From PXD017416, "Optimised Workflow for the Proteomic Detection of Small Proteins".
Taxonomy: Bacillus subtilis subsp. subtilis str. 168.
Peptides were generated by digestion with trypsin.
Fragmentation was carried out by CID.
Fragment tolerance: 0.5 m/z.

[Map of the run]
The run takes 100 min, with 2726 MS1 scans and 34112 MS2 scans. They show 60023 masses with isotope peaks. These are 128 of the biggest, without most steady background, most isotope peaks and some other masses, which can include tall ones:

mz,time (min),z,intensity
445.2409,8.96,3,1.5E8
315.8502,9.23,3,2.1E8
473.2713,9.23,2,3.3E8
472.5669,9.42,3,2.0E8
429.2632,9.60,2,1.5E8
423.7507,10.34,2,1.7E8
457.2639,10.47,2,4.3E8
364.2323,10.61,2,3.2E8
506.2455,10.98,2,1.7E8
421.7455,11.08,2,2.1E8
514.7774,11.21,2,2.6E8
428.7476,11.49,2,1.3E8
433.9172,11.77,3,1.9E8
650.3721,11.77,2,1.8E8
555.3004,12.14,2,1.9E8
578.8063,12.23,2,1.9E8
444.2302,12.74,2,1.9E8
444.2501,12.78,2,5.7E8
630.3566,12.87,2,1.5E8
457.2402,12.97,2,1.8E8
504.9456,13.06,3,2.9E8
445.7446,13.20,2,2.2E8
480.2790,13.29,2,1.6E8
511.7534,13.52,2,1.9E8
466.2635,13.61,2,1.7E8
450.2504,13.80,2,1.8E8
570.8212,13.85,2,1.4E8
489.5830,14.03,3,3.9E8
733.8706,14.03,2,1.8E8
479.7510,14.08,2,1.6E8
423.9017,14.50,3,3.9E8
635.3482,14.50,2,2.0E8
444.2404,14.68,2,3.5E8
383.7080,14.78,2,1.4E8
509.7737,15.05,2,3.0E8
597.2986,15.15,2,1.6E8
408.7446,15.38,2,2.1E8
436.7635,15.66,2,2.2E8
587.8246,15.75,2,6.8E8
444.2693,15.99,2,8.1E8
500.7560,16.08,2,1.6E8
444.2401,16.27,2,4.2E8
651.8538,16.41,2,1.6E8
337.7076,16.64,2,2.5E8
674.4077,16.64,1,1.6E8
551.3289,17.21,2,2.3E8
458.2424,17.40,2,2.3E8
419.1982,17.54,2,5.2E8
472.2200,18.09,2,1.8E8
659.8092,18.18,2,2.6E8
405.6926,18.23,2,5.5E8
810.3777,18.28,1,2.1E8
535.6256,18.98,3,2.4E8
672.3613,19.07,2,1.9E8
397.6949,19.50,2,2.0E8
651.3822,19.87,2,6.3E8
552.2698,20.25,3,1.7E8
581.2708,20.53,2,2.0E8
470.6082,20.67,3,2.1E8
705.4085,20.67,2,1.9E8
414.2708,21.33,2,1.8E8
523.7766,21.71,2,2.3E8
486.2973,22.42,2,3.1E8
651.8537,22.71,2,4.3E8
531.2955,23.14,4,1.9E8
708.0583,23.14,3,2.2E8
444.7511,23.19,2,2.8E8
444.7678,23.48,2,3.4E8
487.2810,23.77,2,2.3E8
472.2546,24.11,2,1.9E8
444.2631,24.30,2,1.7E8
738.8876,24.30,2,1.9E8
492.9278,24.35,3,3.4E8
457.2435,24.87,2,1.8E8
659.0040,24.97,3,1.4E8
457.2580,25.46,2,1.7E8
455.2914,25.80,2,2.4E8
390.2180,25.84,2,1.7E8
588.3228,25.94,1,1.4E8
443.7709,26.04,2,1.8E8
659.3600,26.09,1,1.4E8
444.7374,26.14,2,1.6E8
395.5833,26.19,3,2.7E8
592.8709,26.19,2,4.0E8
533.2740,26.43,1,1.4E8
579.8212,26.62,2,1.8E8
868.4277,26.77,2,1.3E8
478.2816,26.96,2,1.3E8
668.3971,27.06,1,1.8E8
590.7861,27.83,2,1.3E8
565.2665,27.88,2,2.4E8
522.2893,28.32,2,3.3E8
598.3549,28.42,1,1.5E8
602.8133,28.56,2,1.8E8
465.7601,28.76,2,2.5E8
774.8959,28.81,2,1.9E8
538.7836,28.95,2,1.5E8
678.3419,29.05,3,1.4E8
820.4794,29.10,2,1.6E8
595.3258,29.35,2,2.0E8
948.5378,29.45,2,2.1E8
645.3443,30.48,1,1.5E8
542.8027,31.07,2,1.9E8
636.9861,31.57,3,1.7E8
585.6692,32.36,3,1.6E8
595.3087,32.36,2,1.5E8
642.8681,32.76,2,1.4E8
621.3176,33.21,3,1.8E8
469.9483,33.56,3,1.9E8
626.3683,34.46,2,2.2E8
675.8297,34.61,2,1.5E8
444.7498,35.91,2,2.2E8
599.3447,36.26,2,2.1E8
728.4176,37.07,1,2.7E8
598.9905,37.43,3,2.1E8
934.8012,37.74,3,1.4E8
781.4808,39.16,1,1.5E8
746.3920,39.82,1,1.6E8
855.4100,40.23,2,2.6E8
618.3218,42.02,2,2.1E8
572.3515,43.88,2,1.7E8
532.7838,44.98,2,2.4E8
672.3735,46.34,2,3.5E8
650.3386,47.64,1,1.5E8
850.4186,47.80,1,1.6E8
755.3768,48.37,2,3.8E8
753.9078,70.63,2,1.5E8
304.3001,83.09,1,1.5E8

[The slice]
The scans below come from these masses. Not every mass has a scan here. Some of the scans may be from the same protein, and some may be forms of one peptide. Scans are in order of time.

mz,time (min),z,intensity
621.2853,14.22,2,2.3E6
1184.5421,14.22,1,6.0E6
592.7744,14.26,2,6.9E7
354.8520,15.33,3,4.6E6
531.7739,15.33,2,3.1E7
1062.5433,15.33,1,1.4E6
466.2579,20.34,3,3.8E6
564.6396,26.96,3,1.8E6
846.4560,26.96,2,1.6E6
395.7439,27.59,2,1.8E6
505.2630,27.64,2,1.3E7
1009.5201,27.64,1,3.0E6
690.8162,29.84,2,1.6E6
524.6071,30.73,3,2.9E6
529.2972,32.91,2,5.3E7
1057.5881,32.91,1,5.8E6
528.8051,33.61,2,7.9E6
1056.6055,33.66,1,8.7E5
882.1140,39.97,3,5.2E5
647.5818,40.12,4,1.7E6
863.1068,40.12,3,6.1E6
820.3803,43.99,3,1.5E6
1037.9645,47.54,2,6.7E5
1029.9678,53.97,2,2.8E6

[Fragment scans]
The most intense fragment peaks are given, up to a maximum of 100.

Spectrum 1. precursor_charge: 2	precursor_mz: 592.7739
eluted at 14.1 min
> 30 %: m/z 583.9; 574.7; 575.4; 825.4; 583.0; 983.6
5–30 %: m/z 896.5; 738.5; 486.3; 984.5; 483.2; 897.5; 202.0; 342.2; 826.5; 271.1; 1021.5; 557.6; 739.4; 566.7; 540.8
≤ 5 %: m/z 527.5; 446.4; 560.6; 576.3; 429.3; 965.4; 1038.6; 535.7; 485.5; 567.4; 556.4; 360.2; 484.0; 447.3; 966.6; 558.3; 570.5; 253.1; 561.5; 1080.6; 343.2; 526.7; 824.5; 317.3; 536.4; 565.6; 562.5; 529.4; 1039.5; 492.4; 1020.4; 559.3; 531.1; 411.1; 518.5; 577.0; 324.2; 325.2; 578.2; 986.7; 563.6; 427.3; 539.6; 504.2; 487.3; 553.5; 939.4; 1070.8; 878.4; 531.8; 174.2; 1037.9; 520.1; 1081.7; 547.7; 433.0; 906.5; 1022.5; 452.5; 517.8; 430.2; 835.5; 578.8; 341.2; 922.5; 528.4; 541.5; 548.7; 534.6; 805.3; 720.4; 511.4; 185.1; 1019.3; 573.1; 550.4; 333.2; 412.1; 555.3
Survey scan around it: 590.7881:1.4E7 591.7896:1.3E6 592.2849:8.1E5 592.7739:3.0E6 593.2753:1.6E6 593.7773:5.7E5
Candidates, best first:
* NSSASYEEAVK, 99%
From: Uncharacterized lipoprotein YcdA (ycdA, O34538)
Identified fragments: y3+ 317.3, y4+ 446.4, y5+ 575.4, y6+ 738.5, y7+ 825.4, y8+ 896.5, y9+ 983.6, y9++ 492.4, b2+ 202.0, b4+ 360.2, b5+ 447.3, b10+ 1038.6, y9-H2O+ 965.4, y9-H2O++ 483.2, b3-H2O+ 271.1, b4-H2O+ 342.2, b10-NH3+ 1021.5, precursor-H2O++ 583.9, y5+ isotope 576.3, y7+ isotope 826.5, y8+ isotope 897.5, y9+ isotope 984.5, b10-NH3+ isotope 1022.5, b10+ isotope 1039.5

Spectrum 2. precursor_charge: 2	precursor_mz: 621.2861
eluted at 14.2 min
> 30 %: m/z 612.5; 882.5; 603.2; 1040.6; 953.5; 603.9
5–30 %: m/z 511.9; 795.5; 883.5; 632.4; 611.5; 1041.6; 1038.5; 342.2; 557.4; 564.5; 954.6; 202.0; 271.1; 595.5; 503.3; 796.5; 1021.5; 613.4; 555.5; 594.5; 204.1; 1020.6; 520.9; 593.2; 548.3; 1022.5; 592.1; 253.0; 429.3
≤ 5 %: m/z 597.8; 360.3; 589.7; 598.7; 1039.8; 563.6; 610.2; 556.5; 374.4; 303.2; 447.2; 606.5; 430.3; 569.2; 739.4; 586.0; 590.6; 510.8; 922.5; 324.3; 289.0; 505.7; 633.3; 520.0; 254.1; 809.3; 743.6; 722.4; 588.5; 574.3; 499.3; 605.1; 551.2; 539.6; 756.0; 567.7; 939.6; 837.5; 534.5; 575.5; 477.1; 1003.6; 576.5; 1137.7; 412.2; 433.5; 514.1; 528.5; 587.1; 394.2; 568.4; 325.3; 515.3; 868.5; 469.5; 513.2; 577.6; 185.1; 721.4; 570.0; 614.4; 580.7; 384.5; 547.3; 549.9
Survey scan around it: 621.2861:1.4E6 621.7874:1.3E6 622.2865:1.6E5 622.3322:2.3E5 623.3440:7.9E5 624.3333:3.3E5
Candidates, best first: none found

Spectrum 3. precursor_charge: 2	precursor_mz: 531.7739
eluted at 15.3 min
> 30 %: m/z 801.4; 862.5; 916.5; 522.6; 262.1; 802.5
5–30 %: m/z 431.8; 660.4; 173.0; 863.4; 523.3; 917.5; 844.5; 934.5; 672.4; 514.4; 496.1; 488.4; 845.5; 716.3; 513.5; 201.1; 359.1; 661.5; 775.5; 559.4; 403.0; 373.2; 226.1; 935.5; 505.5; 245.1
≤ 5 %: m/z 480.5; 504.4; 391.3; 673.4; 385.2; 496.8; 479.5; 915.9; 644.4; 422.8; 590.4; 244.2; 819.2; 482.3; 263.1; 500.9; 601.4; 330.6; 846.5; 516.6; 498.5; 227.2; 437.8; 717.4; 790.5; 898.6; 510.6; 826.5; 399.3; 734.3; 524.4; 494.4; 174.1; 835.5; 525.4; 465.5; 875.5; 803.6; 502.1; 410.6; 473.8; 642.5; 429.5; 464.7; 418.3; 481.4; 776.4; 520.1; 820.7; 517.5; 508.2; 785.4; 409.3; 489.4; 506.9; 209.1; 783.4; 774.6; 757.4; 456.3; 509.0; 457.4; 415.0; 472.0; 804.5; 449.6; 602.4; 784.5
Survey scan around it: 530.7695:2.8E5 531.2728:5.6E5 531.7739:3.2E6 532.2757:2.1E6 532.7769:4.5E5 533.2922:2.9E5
Candidates, best first:
* SLSDRIEDK, 99%
From: Uncharacterized lipoprotein YcdA (ycdA, O34538)
Identified fragments: y2+ 262.1, y3+ 391.3, y5+ 660.4, y6+ 775.5, y7+ 862.5, y7++ 431.8, y8++ 488.4, b2+ 201.1, b5+ 559.4, b6+ 672.4, b7+ 801.4, b8+ 916.5, y3-H2O+ 373.2, y5-H2O+ 642.5, y7-H2O+ 844.5, b4-H2O+ 385.2, a2+ 173.0, a6+ 644.4, precursor-H2O++ 522.6, y5+ isotope 661.5, b6+ isotope 673.4, y6+ isotope 776.4, b7+ isotope 802.5, y7+ isotope 863.4, b8+ isotope 917.5

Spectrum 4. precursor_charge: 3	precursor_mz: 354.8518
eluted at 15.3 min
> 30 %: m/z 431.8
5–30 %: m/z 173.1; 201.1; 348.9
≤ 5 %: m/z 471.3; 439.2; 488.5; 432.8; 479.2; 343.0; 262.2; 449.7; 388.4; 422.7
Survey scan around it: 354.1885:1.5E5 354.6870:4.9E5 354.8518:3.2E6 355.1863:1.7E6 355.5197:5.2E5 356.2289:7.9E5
Same neutral mass as scan 3, at another charge and at about the same time. Recurring here: scan 3's b2+, y7++ and y8++.
Candidates, best first:
* SLSDRIEDK, 99%
From: Uncharacterized lipoprotein YcdA (ycdA, O34538)
Identified fragments: y7++ 431.8, y8++ 488.5, b2+ 201.1, a2+ 173.1, precursor-H2O+++ 348.9

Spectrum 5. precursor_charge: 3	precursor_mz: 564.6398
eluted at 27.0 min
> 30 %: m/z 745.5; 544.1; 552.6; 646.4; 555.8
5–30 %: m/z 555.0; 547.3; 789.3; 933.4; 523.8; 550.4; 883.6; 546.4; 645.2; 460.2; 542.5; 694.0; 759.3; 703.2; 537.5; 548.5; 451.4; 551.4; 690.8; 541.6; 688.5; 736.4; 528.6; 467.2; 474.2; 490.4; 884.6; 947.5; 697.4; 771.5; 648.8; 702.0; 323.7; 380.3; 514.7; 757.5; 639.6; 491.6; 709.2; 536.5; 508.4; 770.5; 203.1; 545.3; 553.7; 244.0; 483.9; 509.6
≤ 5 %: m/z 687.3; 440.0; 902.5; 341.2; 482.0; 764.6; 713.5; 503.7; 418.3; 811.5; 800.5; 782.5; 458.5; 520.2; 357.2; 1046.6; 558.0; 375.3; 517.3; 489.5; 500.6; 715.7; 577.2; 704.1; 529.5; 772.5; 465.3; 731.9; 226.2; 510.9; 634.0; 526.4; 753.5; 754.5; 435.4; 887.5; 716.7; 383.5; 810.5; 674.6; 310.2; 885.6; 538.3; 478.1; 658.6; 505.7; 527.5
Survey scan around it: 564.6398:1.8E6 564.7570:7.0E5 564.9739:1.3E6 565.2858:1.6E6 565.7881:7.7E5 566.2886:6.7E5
Candidates, best first:
* TTSISKDEAIVEATVK, 99%
From: Uncharacterized lipoprotein YcdA (ycdA, O34538)
Identified fragments: y4+ 418.3, y5+ 547.3, y6+ 646.4, y7+ 759.3, y12++ 645.2, y14++ 745.5, b2+ 203.1, b9+ 933.4, b10+ 1046.6, b10++ 523.8, y5+ isotope 548.5

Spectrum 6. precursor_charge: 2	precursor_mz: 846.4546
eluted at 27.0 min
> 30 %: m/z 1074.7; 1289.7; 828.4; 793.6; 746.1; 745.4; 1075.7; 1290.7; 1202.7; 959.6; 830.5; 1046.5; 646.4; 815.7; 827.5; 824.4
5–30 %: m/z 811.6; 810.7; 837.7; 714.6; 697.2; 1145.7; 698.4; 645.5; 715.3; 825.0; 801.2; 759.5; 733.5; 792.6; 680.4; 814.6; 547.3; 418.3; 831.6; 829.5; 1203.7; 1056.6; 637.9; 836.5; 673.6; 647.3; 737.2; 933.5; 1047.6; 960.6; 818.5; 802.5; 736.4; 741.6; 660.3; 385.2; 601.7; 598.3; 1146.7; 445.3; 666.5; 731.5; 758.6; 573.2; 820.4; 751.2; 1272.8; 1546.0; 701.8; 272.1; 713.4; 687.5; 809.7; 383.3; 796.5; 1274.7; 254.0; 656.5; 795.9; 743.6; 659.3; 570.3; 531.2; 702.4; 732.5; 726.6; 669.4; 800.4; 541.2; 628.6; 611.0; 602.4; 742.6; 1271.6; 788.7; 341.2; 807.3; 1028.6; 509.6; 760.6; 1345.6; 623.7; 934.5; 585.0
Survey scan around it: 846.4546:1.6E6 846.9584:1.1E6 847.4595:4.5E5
Same neutral mass as scan 5, at another charge and at about the same time. Shared peaks include scan 5's b9+, b10+, y4+, y5+, y6+, y7+, y12++ and y14++.
Candidates, best first:
* TTSISKDEAIVEATVK, 99%
From: Uncharacterized lipoprotein YcdA (ycdA, O34538)
Identified fragments: y4+ 418.3, y5+ 547.3, y6+ 646.4, y7+ 759.5, y8+ 830.5, y9+ 959.6, y10+ 1074.7, y11+ 1202.7, y12+ 1289.7, y12++ 645.5, y14++ 745.4, b7+ 733.5, b9+ 933.5, b10+ 1046.5, b11+ 1145.7, b12+ 1274.7, b13+ 1345.6, b13++ 673.6, b15+ 1546.0, y10-H2O+ 1056.6, y12-H2O+ 1271.6, b3-H2O+ 272.1, b4-H2O+ 385.2, b7-H2O+ 715.3, b10-H2O+ 1028.6, precursor-H2O++ 837.7, y6+ isotope 647.3, y7+ isotope 760.6, y8+ isotope 831.6, b9+ isotope 934.5, y9+ isotope 960.6, b10+ isotope 1047.6, y10+ isotope 1075.7, b11+ isotope 1146.7, y11+ isotope 1203.7, y12+ isotope 1290.7

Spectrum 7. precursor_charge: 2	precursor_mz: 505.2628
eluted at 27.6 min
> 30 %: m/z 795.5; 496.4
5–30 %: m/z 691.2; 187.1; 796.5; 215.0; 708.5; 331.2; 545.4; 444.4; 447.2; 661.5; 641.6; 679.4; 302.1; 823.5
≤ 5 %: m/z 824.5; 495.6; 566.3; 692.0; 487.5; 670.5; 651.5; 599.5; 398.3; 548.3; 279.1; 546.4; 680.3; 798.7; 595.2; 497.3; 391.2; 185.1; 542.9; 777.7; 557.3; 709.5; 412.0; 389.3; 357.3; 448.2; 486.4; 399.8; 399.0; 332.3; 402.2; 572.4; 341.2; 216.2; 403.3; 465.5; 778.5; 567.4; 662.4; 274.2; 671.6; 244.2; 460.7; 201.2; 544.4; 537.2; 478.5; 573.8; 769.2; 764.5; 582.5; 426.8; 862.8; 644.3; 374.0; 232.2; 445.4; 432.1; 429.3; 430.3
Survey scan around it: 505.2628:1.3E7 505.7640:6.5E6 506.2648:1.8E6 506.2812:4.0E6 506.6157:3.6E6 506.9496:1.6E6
Candidates, best first:
* DVSYTLPSK, 99%
From: Uncharacterized lipoprotein YcdA (ycdA, O34538)
Identified fragments: y3+ 331.2, y4+ 444.4, y5+ 545.4, y6+ 708.5, y7+ 795.5, y7++ 398.3, b2+ 215.0, b3+ 302.1, b5+ 566.3, b6+ 679.4, b4-H2O+ 447.2, b5-H2O+ 548.3, b6-H2O+ 661.5, a2+ 187.1, precursor-H2O++ 496.4, y4+ isotope 445.4, b4-H2O+ isotope 448.2, y5+ isotope 546.4, b5+ isotope 567.4, b6-H2O+ isotope 662.4, b6+ isotope 680.3, y6+ isotope 709.5, y7+ isotope 796.5

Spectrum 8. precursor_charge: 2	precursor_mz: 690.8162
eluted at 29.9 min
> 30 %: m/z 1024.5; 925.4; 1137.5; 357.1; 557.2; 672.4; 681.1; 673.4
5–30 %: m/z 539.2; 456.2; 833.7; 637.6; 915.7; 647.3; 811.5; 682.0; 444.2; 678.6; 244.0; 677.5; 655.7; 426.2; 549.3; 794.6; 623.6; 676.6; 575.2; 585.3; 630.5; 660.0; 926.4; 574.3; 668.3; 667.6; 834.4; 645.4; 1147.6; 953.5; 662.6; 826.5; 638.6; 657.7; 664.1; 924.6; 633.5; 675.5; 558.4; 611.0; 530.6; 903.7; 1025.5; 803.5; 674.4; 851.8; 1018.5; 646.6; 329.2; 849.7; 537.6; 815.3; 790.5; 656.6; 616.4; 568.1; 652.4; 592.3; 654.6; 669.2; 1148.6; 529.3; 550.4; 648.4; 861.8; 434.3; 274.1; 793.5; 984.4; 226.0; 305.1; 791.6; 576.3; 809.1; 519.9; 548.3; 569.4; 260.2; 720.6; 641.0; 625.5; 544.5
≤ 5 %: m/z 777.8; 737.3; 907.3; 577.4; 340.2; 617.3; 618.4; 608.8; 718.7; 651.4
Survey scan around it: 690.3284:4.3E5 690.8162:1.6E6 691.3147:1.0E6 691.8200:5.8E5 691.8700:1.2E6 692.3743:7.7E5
Candidates, best first:
* NEIVNDFN(+0.98)ESAK, 70%
* NEIVN(+0.98)DFNESAK, 20%
The fragments leave the site open.
From: Uncharacterized lipoprotein YcdA (ycdA, O34538)
Identified fragments, assuming the first: y3+ 305.1, y4+ 434.3, y5+ 549.3, y7+ 811.5, y8+ 925.4, y9+ 1024.5, y10+ 1137.5, b2+ 244.0, b3+ 357.1, b4+ 456.2, b2-H2O+ 226.0, b3-NH3+ 340.2, b6-NH3+ 668.3, b7-NH3+ 815.3, a3+ 329.2, y5+ isotope 550.4, y8+ isotope 926.4, y9+ isotope 1025.5

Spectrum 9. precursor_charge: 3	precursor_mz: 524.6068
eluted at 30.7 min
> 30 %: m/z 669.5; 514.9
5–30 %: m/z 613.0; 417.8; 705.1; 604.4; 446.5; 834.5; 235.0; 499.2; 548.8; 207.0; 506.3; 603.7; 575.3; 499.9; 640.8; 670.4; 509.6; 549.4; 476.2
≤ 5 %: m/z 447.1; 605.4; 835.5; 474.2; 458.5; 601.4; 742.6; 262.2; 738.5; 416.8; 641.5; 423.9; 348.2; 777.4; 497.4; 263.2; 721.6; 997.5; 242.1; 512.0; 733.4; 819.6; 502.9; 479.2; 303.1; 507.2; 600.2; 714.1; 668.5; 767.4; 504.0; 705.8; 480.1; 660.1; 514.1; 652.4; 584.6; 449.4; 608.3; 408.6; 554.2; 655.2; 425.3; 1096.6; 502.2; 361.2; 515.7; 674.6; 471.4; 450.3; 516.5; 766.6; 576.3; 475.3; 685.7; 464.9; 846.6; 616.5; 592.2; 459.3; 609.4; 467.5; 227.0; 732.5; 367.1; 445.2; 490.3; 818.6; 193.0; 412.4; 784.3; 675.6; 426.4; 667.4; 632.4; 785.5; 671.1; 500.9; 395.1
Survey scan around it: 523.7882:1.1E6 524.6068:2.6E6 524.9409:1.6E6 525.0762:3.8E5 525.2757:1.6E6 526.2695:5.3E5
Candidates, best first:
* YALQVYPEEFK(+57.02)K, 45%
* YALQVYPEE(+57.02)FKK, 20%
The fragments leave the site open.
From: Uncharacterized lipoprotein YcdA (ycdA, O34538), if the peptide is right
Identified fragments, assuming the first: y3+ 479.2, y4+ 608.3, y6+ 834.5, y6++ 417.8, y7+ 997.5, y7++ 499.2, y8+ 1096.6, y8++ 548.8, y9++ 613.0, y10++ 669.5, y10+++ 446.5, y11++ 705.1, b2+ 235.0, b3+ 348.2, b4+ 476.2, b5+ 575.3, b6+ 738.5, a2+ 207.0, b5+ isotope 576.3

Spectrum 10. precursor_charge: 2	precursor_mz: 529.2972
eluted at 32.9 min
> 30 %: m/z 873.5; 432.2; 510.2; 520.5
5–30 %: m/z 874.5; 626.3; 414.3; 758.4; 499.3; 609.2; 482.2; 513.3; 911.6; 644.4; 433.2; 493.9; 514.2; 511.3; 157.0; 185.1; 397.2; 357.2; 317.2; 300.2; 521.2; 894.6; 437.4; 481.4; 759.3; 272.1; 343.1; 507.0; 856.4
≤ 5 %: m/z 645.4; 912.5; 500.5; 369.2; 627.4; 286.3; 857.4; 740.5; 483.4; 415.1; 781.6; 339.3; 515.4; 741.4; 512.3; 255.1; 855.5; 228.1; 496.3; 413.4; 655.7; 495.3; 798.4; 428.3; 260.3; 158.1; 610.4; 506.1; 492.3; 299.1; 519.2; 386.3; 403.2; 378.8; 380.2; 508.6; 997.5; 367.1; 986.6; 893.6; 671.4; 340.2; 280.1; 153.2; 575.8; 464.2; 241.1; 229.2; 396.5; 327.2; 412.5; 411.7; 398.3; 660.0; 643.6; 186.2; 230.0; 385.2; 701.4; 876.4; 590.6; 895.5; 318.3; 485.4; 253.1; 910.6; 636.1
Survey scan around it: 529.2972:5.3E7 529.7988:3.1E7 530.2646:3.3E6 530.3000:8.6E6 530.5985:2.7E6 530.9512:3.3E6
Candidates, best first:
* ALDNIVN(+0.98)GIK, 95%
From: Uncharacterized lipoprotein YcdA (ycdA, O34538)
Identified fragments: y2+ 260.3, y3+ 317.2, y4+ 432.2, y6+ 644.4, y7+ 758.4, y8+ 873.5, y8++ 437.4, y9++ 493.9, b2+ 185.1, b3+ 300.2, b6+ 626.3, b8+ 798.4, b9+ 911.6, y3-H2O+ 299.1, y5-H2O+ 513.3, y8-H2O+ 855.5, y8-NH3+ 856.4, b4-NH3+ 397.2, b5-NH3+ 510.2, b6-NH3+ 609.2, a2+ 157.0, a3+ 272.1, a4+ 386.3, a5+ 499.3, b4+ or y4-H2O+ 414.3, precursor-H2O++ 520.5, b4-NH3+ isotope 398.3, y4+ isotope 433.2, b5-NH3+ isotope 511.3, b6-NH3+ isotope 610.4, y6+ isotope 645.4, y7+ isotope 759.3, y8-NH3+ isotope 857.4, y8+ isotope 874.5, b9+ isotope 912.5

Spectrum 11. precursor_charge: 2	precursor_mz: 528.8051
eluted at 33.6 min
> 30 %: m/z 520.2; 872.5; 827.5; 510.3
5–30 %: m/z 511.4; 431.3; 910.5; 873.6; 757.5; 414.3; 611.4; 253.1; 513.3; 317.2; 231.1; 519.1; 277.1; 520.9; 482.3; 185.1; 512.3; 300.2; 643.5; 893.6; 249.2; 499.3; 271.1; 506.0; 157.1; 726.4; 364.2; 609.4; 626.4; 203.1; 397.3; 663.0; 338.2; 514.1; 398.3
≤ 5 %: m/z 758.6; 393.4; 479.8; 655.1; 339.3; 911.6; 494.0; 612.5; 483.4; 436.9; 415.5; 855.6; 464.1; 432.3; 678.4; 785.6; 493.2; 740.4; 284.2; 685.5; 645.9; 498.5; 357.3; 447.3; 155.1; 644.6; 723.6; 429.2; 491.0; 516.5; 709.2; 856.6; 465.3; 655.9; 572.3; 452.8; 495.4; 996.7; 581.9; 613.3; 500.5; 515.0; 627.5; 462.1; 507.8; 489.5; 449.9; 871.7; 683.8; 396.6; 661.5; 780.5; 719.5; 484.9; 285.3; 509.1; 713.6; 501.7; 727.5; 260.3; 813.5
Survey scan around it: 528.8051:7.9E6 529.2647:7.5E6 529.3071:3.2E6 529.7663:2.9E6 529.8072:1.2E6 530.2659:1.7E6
Against scan 10, the neutral mass is about 0.98 Da lighter. The peaks in common include that scan's b2+, b3+, y2+ and y3+.
Candidates, best first:
* ALDNIVNGIK, 99%
From: Uncharacterized lipoprotein YcdA (ycdA, O34538)
Identified fragments: y2+ 260.3, y3+ 317.2, y4+ 431.3, y6+ 643.5, y7+ 757.5, y8+ 872.5, b2+ 185.1, b3+ 300.2, b4+ 414.3, b9+ 910.5, y5-NH3+ 513.3, b5-NH3+ 510.3, b6-NH3+ 609.4, b9-NH3+ 893.6, precursor-H2O++ 520.2, y4+ isotope 432.3, y6+ isotope 644.6, y7+ isotope 758.6, y8+ isotope 873.6, b9+ isotope 911.6

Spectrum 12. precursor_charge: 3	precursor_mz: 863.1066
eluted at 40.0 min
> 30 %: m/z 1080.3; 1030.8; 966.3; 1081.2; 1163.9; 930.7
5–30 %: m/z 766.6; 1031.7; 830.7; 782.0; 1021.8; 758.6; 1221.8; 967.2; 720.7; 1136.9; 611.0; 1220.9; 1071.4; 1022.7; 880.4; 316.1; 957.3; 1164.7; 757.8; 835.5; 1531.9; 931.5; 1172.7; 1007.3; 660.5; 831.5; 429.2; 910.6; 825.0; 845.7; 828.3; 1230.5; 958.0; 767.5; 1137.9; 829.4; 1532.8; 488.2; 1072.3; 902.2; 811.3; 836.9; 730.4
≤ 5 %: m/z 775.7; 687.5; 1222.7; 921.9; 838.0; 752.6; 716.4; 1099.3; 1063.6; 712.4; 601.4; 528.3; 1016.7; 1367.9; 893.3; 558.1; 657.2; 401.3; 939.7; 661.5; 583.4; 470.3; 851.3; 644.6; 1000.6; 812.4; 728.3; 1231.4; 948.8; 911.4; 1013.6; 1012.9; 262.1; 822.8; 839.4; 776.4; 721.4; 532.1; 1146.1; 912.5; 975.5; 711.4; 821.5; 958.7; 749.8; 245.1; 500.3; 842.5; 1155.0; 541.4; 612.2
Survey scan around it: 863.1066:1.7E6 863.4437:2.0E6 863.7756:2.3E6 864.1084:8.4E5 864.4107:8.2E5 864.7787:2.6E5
Candidates, best first:
* DEAIVEATVKPVDASSLSDRIEDK, 99%
From: Uncharacterized lipoprotein YcdA (ycdA, O34538)
Identified fragments: y2+ 262.1, y5+ 660.5, y8+ 975.5, y11++ 611.0, y14+ 1531.9, y14++ 766.6, y15++ 830.7, y16++ 880.4, y17++ 930.7, y18++ 966.3, y19++ 1030.8, y20++ 1080.3, y20+++ 720.7, y21++ 1136.9, y22+++ 782.0, y23+++ 825.0, b3+ 316.1, b4+ 429.2, b5+ 528.3, b7+ 728.3, b13+ 1367.9, b21++ 1099.3, b22++ 1163.9, y19-H2O++ 1021.8, b9-H2O+ 910.6, b23++ or y11+ 1220.9, y5+ isotope 661.5, b9-H2O+ isotope 911.4, y14+ isotope 1532.8

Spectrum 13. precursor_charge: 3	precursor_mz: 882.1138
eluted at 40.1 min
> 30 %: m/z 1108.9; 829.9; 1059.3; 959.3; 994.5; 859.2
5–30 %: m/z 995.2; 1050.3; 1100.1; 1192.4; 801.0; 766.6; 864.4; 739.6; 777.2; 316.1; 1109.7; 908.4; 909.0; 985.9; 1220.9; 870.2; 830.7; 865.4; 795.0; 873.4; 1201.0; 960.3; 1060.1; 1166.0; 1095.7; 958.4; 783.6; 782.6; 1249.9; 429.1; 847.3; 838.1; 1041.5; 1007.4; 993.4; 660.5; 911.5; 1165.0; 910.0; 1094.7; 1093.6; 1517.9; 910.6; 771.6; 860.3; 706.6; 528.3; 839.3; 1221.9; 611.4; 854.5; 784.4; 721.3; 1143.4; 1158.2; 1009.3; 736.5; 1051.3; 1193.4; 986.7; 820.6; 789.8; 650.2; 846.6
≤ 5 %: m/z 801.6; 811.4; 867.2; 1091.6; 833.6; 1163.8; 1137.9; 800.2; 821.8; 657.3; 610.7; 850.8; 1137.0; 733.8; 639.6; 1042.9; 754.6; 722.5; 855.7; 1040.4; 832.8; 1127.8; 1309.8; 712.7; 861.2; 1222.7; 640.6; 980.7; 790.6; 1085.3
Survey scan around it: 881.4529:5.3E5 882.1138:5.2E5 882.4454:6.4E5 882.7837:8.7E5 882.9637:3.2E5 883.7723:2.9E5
Relative to scan 12, this peptide measures about 57.02 Da heavier. The peaks in common include that scan's b3+, b4+, b5+, y5+ and y14++. Moved by the same mass, divided by the ion's charge: that scan's b21++ to 1127.8, y15++ to 859.2, y16++ to 908.4, y17++ to 959.3, y18++ to 994.5.
Candidates, best first:
* DEAIVEATVK(+57.02)PVDASSLSDRIEDK, 55%
* DEAIVEATVKPVD(+57.02)ASSLSDRIEDK, 15%
The fragments leave the site open.
From: Uncharacterized lipoprotein YcdA (ycdA, O34538), if the peptide is right
Identified fragments, assuming the first: y5+ 660.5, y14++ 766.6, y15++ 859.2, y16++ 908.4, y17++ 959.3, y18++ 994.5, y19++ 1059.3, y20++ 1108.9, y21+++ 777.2, y22++ 1201.0, y22+++ 801.0, b3+ 316.1, b4+ 429.1, b5+ 528.3, b6+ 657.3, b12+ 1309.8, b21++ 1127.8, y19-H2O++ 1050.3, b8-H2O+ 811.4, b10-H2O+ 1095.7, b14-H2O++ or y20+++ 739.6

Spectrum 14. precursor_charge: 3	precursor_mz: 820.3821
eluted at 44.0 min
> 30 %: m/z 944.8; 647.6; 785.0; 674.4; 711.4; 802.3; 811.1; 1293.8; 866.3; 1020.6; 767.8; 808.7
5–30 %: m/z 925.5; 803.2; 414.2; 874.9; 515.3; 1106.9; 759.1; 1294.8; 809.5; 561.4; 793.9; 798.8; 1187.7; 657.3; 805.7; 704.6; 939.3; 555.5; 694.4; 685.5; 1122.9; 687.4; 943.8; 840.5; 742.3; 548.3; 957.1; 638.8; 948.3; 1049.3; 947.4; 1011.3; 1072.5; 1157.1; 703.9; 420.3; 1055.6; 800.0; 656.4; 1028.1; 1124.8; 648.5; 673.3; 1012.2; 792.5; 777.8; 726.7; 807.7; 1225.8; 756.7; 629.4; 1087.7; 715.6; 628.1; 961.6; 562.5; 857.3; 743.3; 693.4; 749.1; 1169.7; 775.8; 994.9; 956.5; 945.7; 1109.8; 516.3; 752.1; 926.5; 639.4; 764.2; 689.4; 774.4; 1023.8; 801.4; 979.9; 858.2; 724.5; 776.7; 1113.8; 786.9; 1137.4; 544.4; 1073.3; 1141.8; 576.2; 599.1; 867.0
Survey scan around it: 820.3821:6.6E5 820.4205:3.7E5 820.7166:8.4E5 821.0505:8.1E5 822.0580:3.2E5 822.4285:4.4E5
Candidates, best first:
* NTGKDPLNVDSMDFTLYQGDTK, 99%
From: Uncharacterized lipoprotein YcdA (ycdA, O34538)
Identified fragments: y4+ 420.3, y5+ 548.3, y6+ 711.4, y8+ 925.5, y9+ 1072.5, y10+ 1187.7, y20++ 1122.9, b8+ 840.5, b11+ 1141.8, b14++ 767.8, b16++ 874.9, b17++ 956.5, b18++ 1020.6, b19++ 1049.3, b20++ 1106.9, b21++ 1157.1, b16-H2O++ 866.3, y8+ isotope 926.5, y9+ isotope 1073.3

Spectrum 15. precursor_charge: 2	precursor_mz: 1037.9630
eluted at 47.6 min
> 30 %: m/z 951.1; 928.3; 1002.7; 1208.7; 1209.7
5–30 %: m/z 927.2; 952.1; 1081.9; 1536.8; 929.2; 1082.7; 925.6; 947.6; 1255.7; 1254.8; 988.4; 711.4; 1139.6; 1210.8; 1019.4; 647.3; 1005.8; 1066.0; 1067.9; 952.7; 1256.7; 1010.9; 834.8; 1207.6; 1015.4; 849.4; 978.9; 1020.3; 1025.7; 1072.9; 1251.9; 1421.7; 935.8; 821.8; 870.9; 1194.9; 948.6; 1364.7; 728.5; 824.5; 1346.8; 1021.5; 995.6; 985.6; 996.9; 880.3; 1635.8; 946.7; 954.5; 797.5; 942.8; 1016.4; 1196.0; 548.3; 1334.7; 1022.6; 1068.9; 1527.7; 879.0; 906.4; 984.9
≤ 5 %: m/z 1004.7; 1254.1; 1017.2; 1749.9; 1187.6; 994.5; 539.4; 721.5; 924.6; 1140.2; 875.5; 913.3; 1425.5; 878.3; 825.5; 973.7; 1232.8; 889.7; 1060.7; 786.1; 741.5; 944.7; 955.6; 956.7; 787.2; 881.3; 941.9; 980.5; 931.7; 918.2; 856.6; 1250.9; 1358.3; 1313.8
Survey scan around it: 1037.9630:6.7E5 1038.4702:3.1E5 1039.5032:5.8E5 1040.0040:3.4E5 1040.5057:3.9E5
Relative to scan 14, the neutral mass is about 384.21 Da lighter. Recurring here: that scan's y5+, y6+, y8+, y9+ and y10+.
Candidates, best first:
* DPLNVDSM(+15.99)DFTLYQGDTK, 90%
From: Uncharacterized lipoprotein YcdA (ycdA, O34538)
Identified fragments: y5+ 548.3, y6+ 711.4, y7+ 824.5, y8+ 925.6, y9+ 1072.9, y10+ 1187.6, y11+ 1334.7, y12+ 1421.7, y13+ 1536.8, y14+ 1635.8, y15+ 1749.9, b5+ 539.4, b7+ 741.5, b12+ 1364.7, b13+ 1527.7, b9-H2O+ 985.6, b12-H2O+ 1346.8, y7+ isotope 825.5

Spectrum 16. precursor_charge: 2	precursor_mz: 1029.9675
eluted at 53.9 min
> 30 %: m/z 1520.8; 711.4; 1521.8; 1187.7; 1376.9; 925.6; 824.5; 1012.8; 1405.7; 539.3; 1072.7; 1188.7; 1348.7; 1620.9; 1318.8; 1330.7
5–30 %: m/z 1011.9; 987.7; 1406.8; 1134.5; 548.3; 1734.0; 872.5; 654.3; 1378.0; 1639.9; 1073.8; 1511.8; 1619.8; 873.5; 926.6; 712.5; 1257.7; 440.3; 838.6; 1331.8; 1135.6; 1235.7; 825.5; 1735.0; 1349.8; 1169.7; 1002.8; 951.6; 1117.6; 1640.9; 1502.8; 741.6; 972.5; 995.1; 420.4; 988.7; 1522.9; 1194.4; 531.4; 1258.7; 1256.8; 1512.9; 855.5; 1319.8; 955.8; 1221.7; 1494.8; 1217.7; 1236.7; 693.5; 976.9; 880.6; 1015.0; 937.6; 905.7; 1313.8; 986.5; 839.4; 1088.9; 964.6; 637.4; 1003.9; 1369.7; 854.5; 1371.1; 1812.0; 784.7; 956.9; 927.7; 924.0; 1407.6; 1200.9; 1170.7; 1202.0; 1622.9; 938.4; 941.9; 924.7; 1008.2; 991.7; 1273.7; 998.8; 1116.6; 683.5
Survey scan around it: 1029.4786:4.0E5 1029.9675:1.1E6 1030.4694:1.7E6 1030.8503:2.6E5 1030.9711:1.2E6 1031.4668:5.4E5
Compared with scan 15, the neutral mass is about 15.99 Da lighter. Shared peaks include that scan's b5+, b7+, y5+, y6+, y7+, y8+, y9+ and y10+. Shifted by that mass: scan 15's b12+ to 1348.7, b13+ to 1511.8, y11+ to 1318.8, y12+ to 1405.7, y13+ to 1520.8.
Candidates, best first:
* DPLNVDSMDFTLYQGDTK, 99%
From: Uncharacterized lipoprotein YcdA (ycdA, O34538)
Identified fragments: y4+ 420.4, y5+ 548.3, y6+ 711.4, y7+ 824.5, y8+ 925.6, y9+ 1072.7, y10+ 1187.7, y11+ 1318.8, y12+ 1405.7, y13+ 1520.8, y14+ 1619.8, y15+ 1734.0, y16++ 924.0, b4+ 440.3, b5+ 539.3, b7+ 741.6, b8+ 872.5, b10+ 1134.5, b11+ 1235.7, b12+ 1348.7, b13+ 1511.8, b14+ 1639.9, b16+ 1812.0, b6-NH3+ 637.4, b8-H2O+ 854.5, b8-NH3+ 855.5, b10-H2O+ 1116.6, b10-NH3+ 1117.6, b12-H2O+ 1330.7, b13-NH3+ 1494.8, b14-NH3+ 1622.9, y6+ isotope 712.5, y7+ isotope 825.5, y8+ isotope 926.6, y9+ isotope 1073.8, b10+ isotope 1135.6, y10+ isotope 1188.7, b11+ isotope 1236.7, y11+ isotope 1319.8, b12-H2O+ isotope 1331.8, b12+ isotope 1349.8, y12+ isotope 1406.8, b13+ isotope 1512.9, y13+ isotope 1521.8, b14+ isotope 1640.9, y15+ isotope 1735.0

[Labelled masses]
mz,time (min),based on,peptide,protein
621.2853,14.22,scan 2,unknown,-
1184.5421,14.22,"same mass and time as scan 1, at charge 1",NSSASYEEAVK,ycdA
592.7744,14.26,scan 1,NSSASYEEAVK,ycdA
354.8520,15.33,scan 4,SLSDRIEDK,ycdA
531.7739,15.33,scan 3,SLSDRIEDK,ycdA
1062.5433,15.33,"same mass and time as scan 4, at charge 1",SLSDRIEDK,ycdA
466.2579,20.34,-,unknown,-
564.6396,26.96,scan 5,TTSISKDEAIVEATVK,ycdA
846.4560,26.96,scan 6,TTSISKDEAIVEATVK,ycdA
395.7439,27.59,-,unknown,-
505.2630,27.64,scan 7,DVSYTLPSK,ycdA
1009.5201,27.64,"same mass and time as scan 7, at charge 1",DVSYTLPSK,ycdA
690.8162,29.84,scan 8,NEIVNDFN(+0.98)ESAK (site uncertain),ycdA
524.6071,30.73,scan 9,YALQVYPEEFK(+57.02)K (only a guess),"ycdA, if the peptide is right"
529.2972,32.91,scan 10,ALDNIVN(+0.98)GIK,ycdA
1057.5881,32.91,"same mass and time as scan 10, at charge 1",ALDNIVN(+0.98)GIK,ycdA
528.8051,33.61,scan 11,ALDNIVNGIK,ycdA
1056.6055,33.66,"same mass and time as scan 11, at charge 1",ALDNIVNGIK,ycdA
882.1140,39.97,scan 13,DEAIVEATVK(+57.02)PVDASSLSDRIEDK (uncertain),"ycdA, if the peptide is right"
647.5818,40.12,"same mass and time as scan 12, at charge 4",DEAIVEATVKPVDASSLSDRIEDK,ycdA
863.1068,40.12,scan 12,DEAIVEATVKPVDASSLSDRIEDK,ycdA
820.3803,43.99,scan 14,NTGKDPLNVDSMDFTLYQGDTK,ycdA
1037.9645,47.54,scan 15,DPLNVDSM(+15.99)DFTLYQGDTK,ycdA
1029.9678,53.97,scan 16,DPLNVDSMDFTLYQGDTK,ycdA

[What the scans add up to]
- Scans 1, 3, 4, 5, 6, 7, 8, 10, 11, 12, 14, 15 and 16: 9 peptides of Uncharacterized lipoprotein YcdA (ycdA, O34538). These scans cover residues 49-57, 77-98, 203-214, 232-241, 254-283 and 291-301 of its 354 residues. Scans 9 and 13 may belong here too.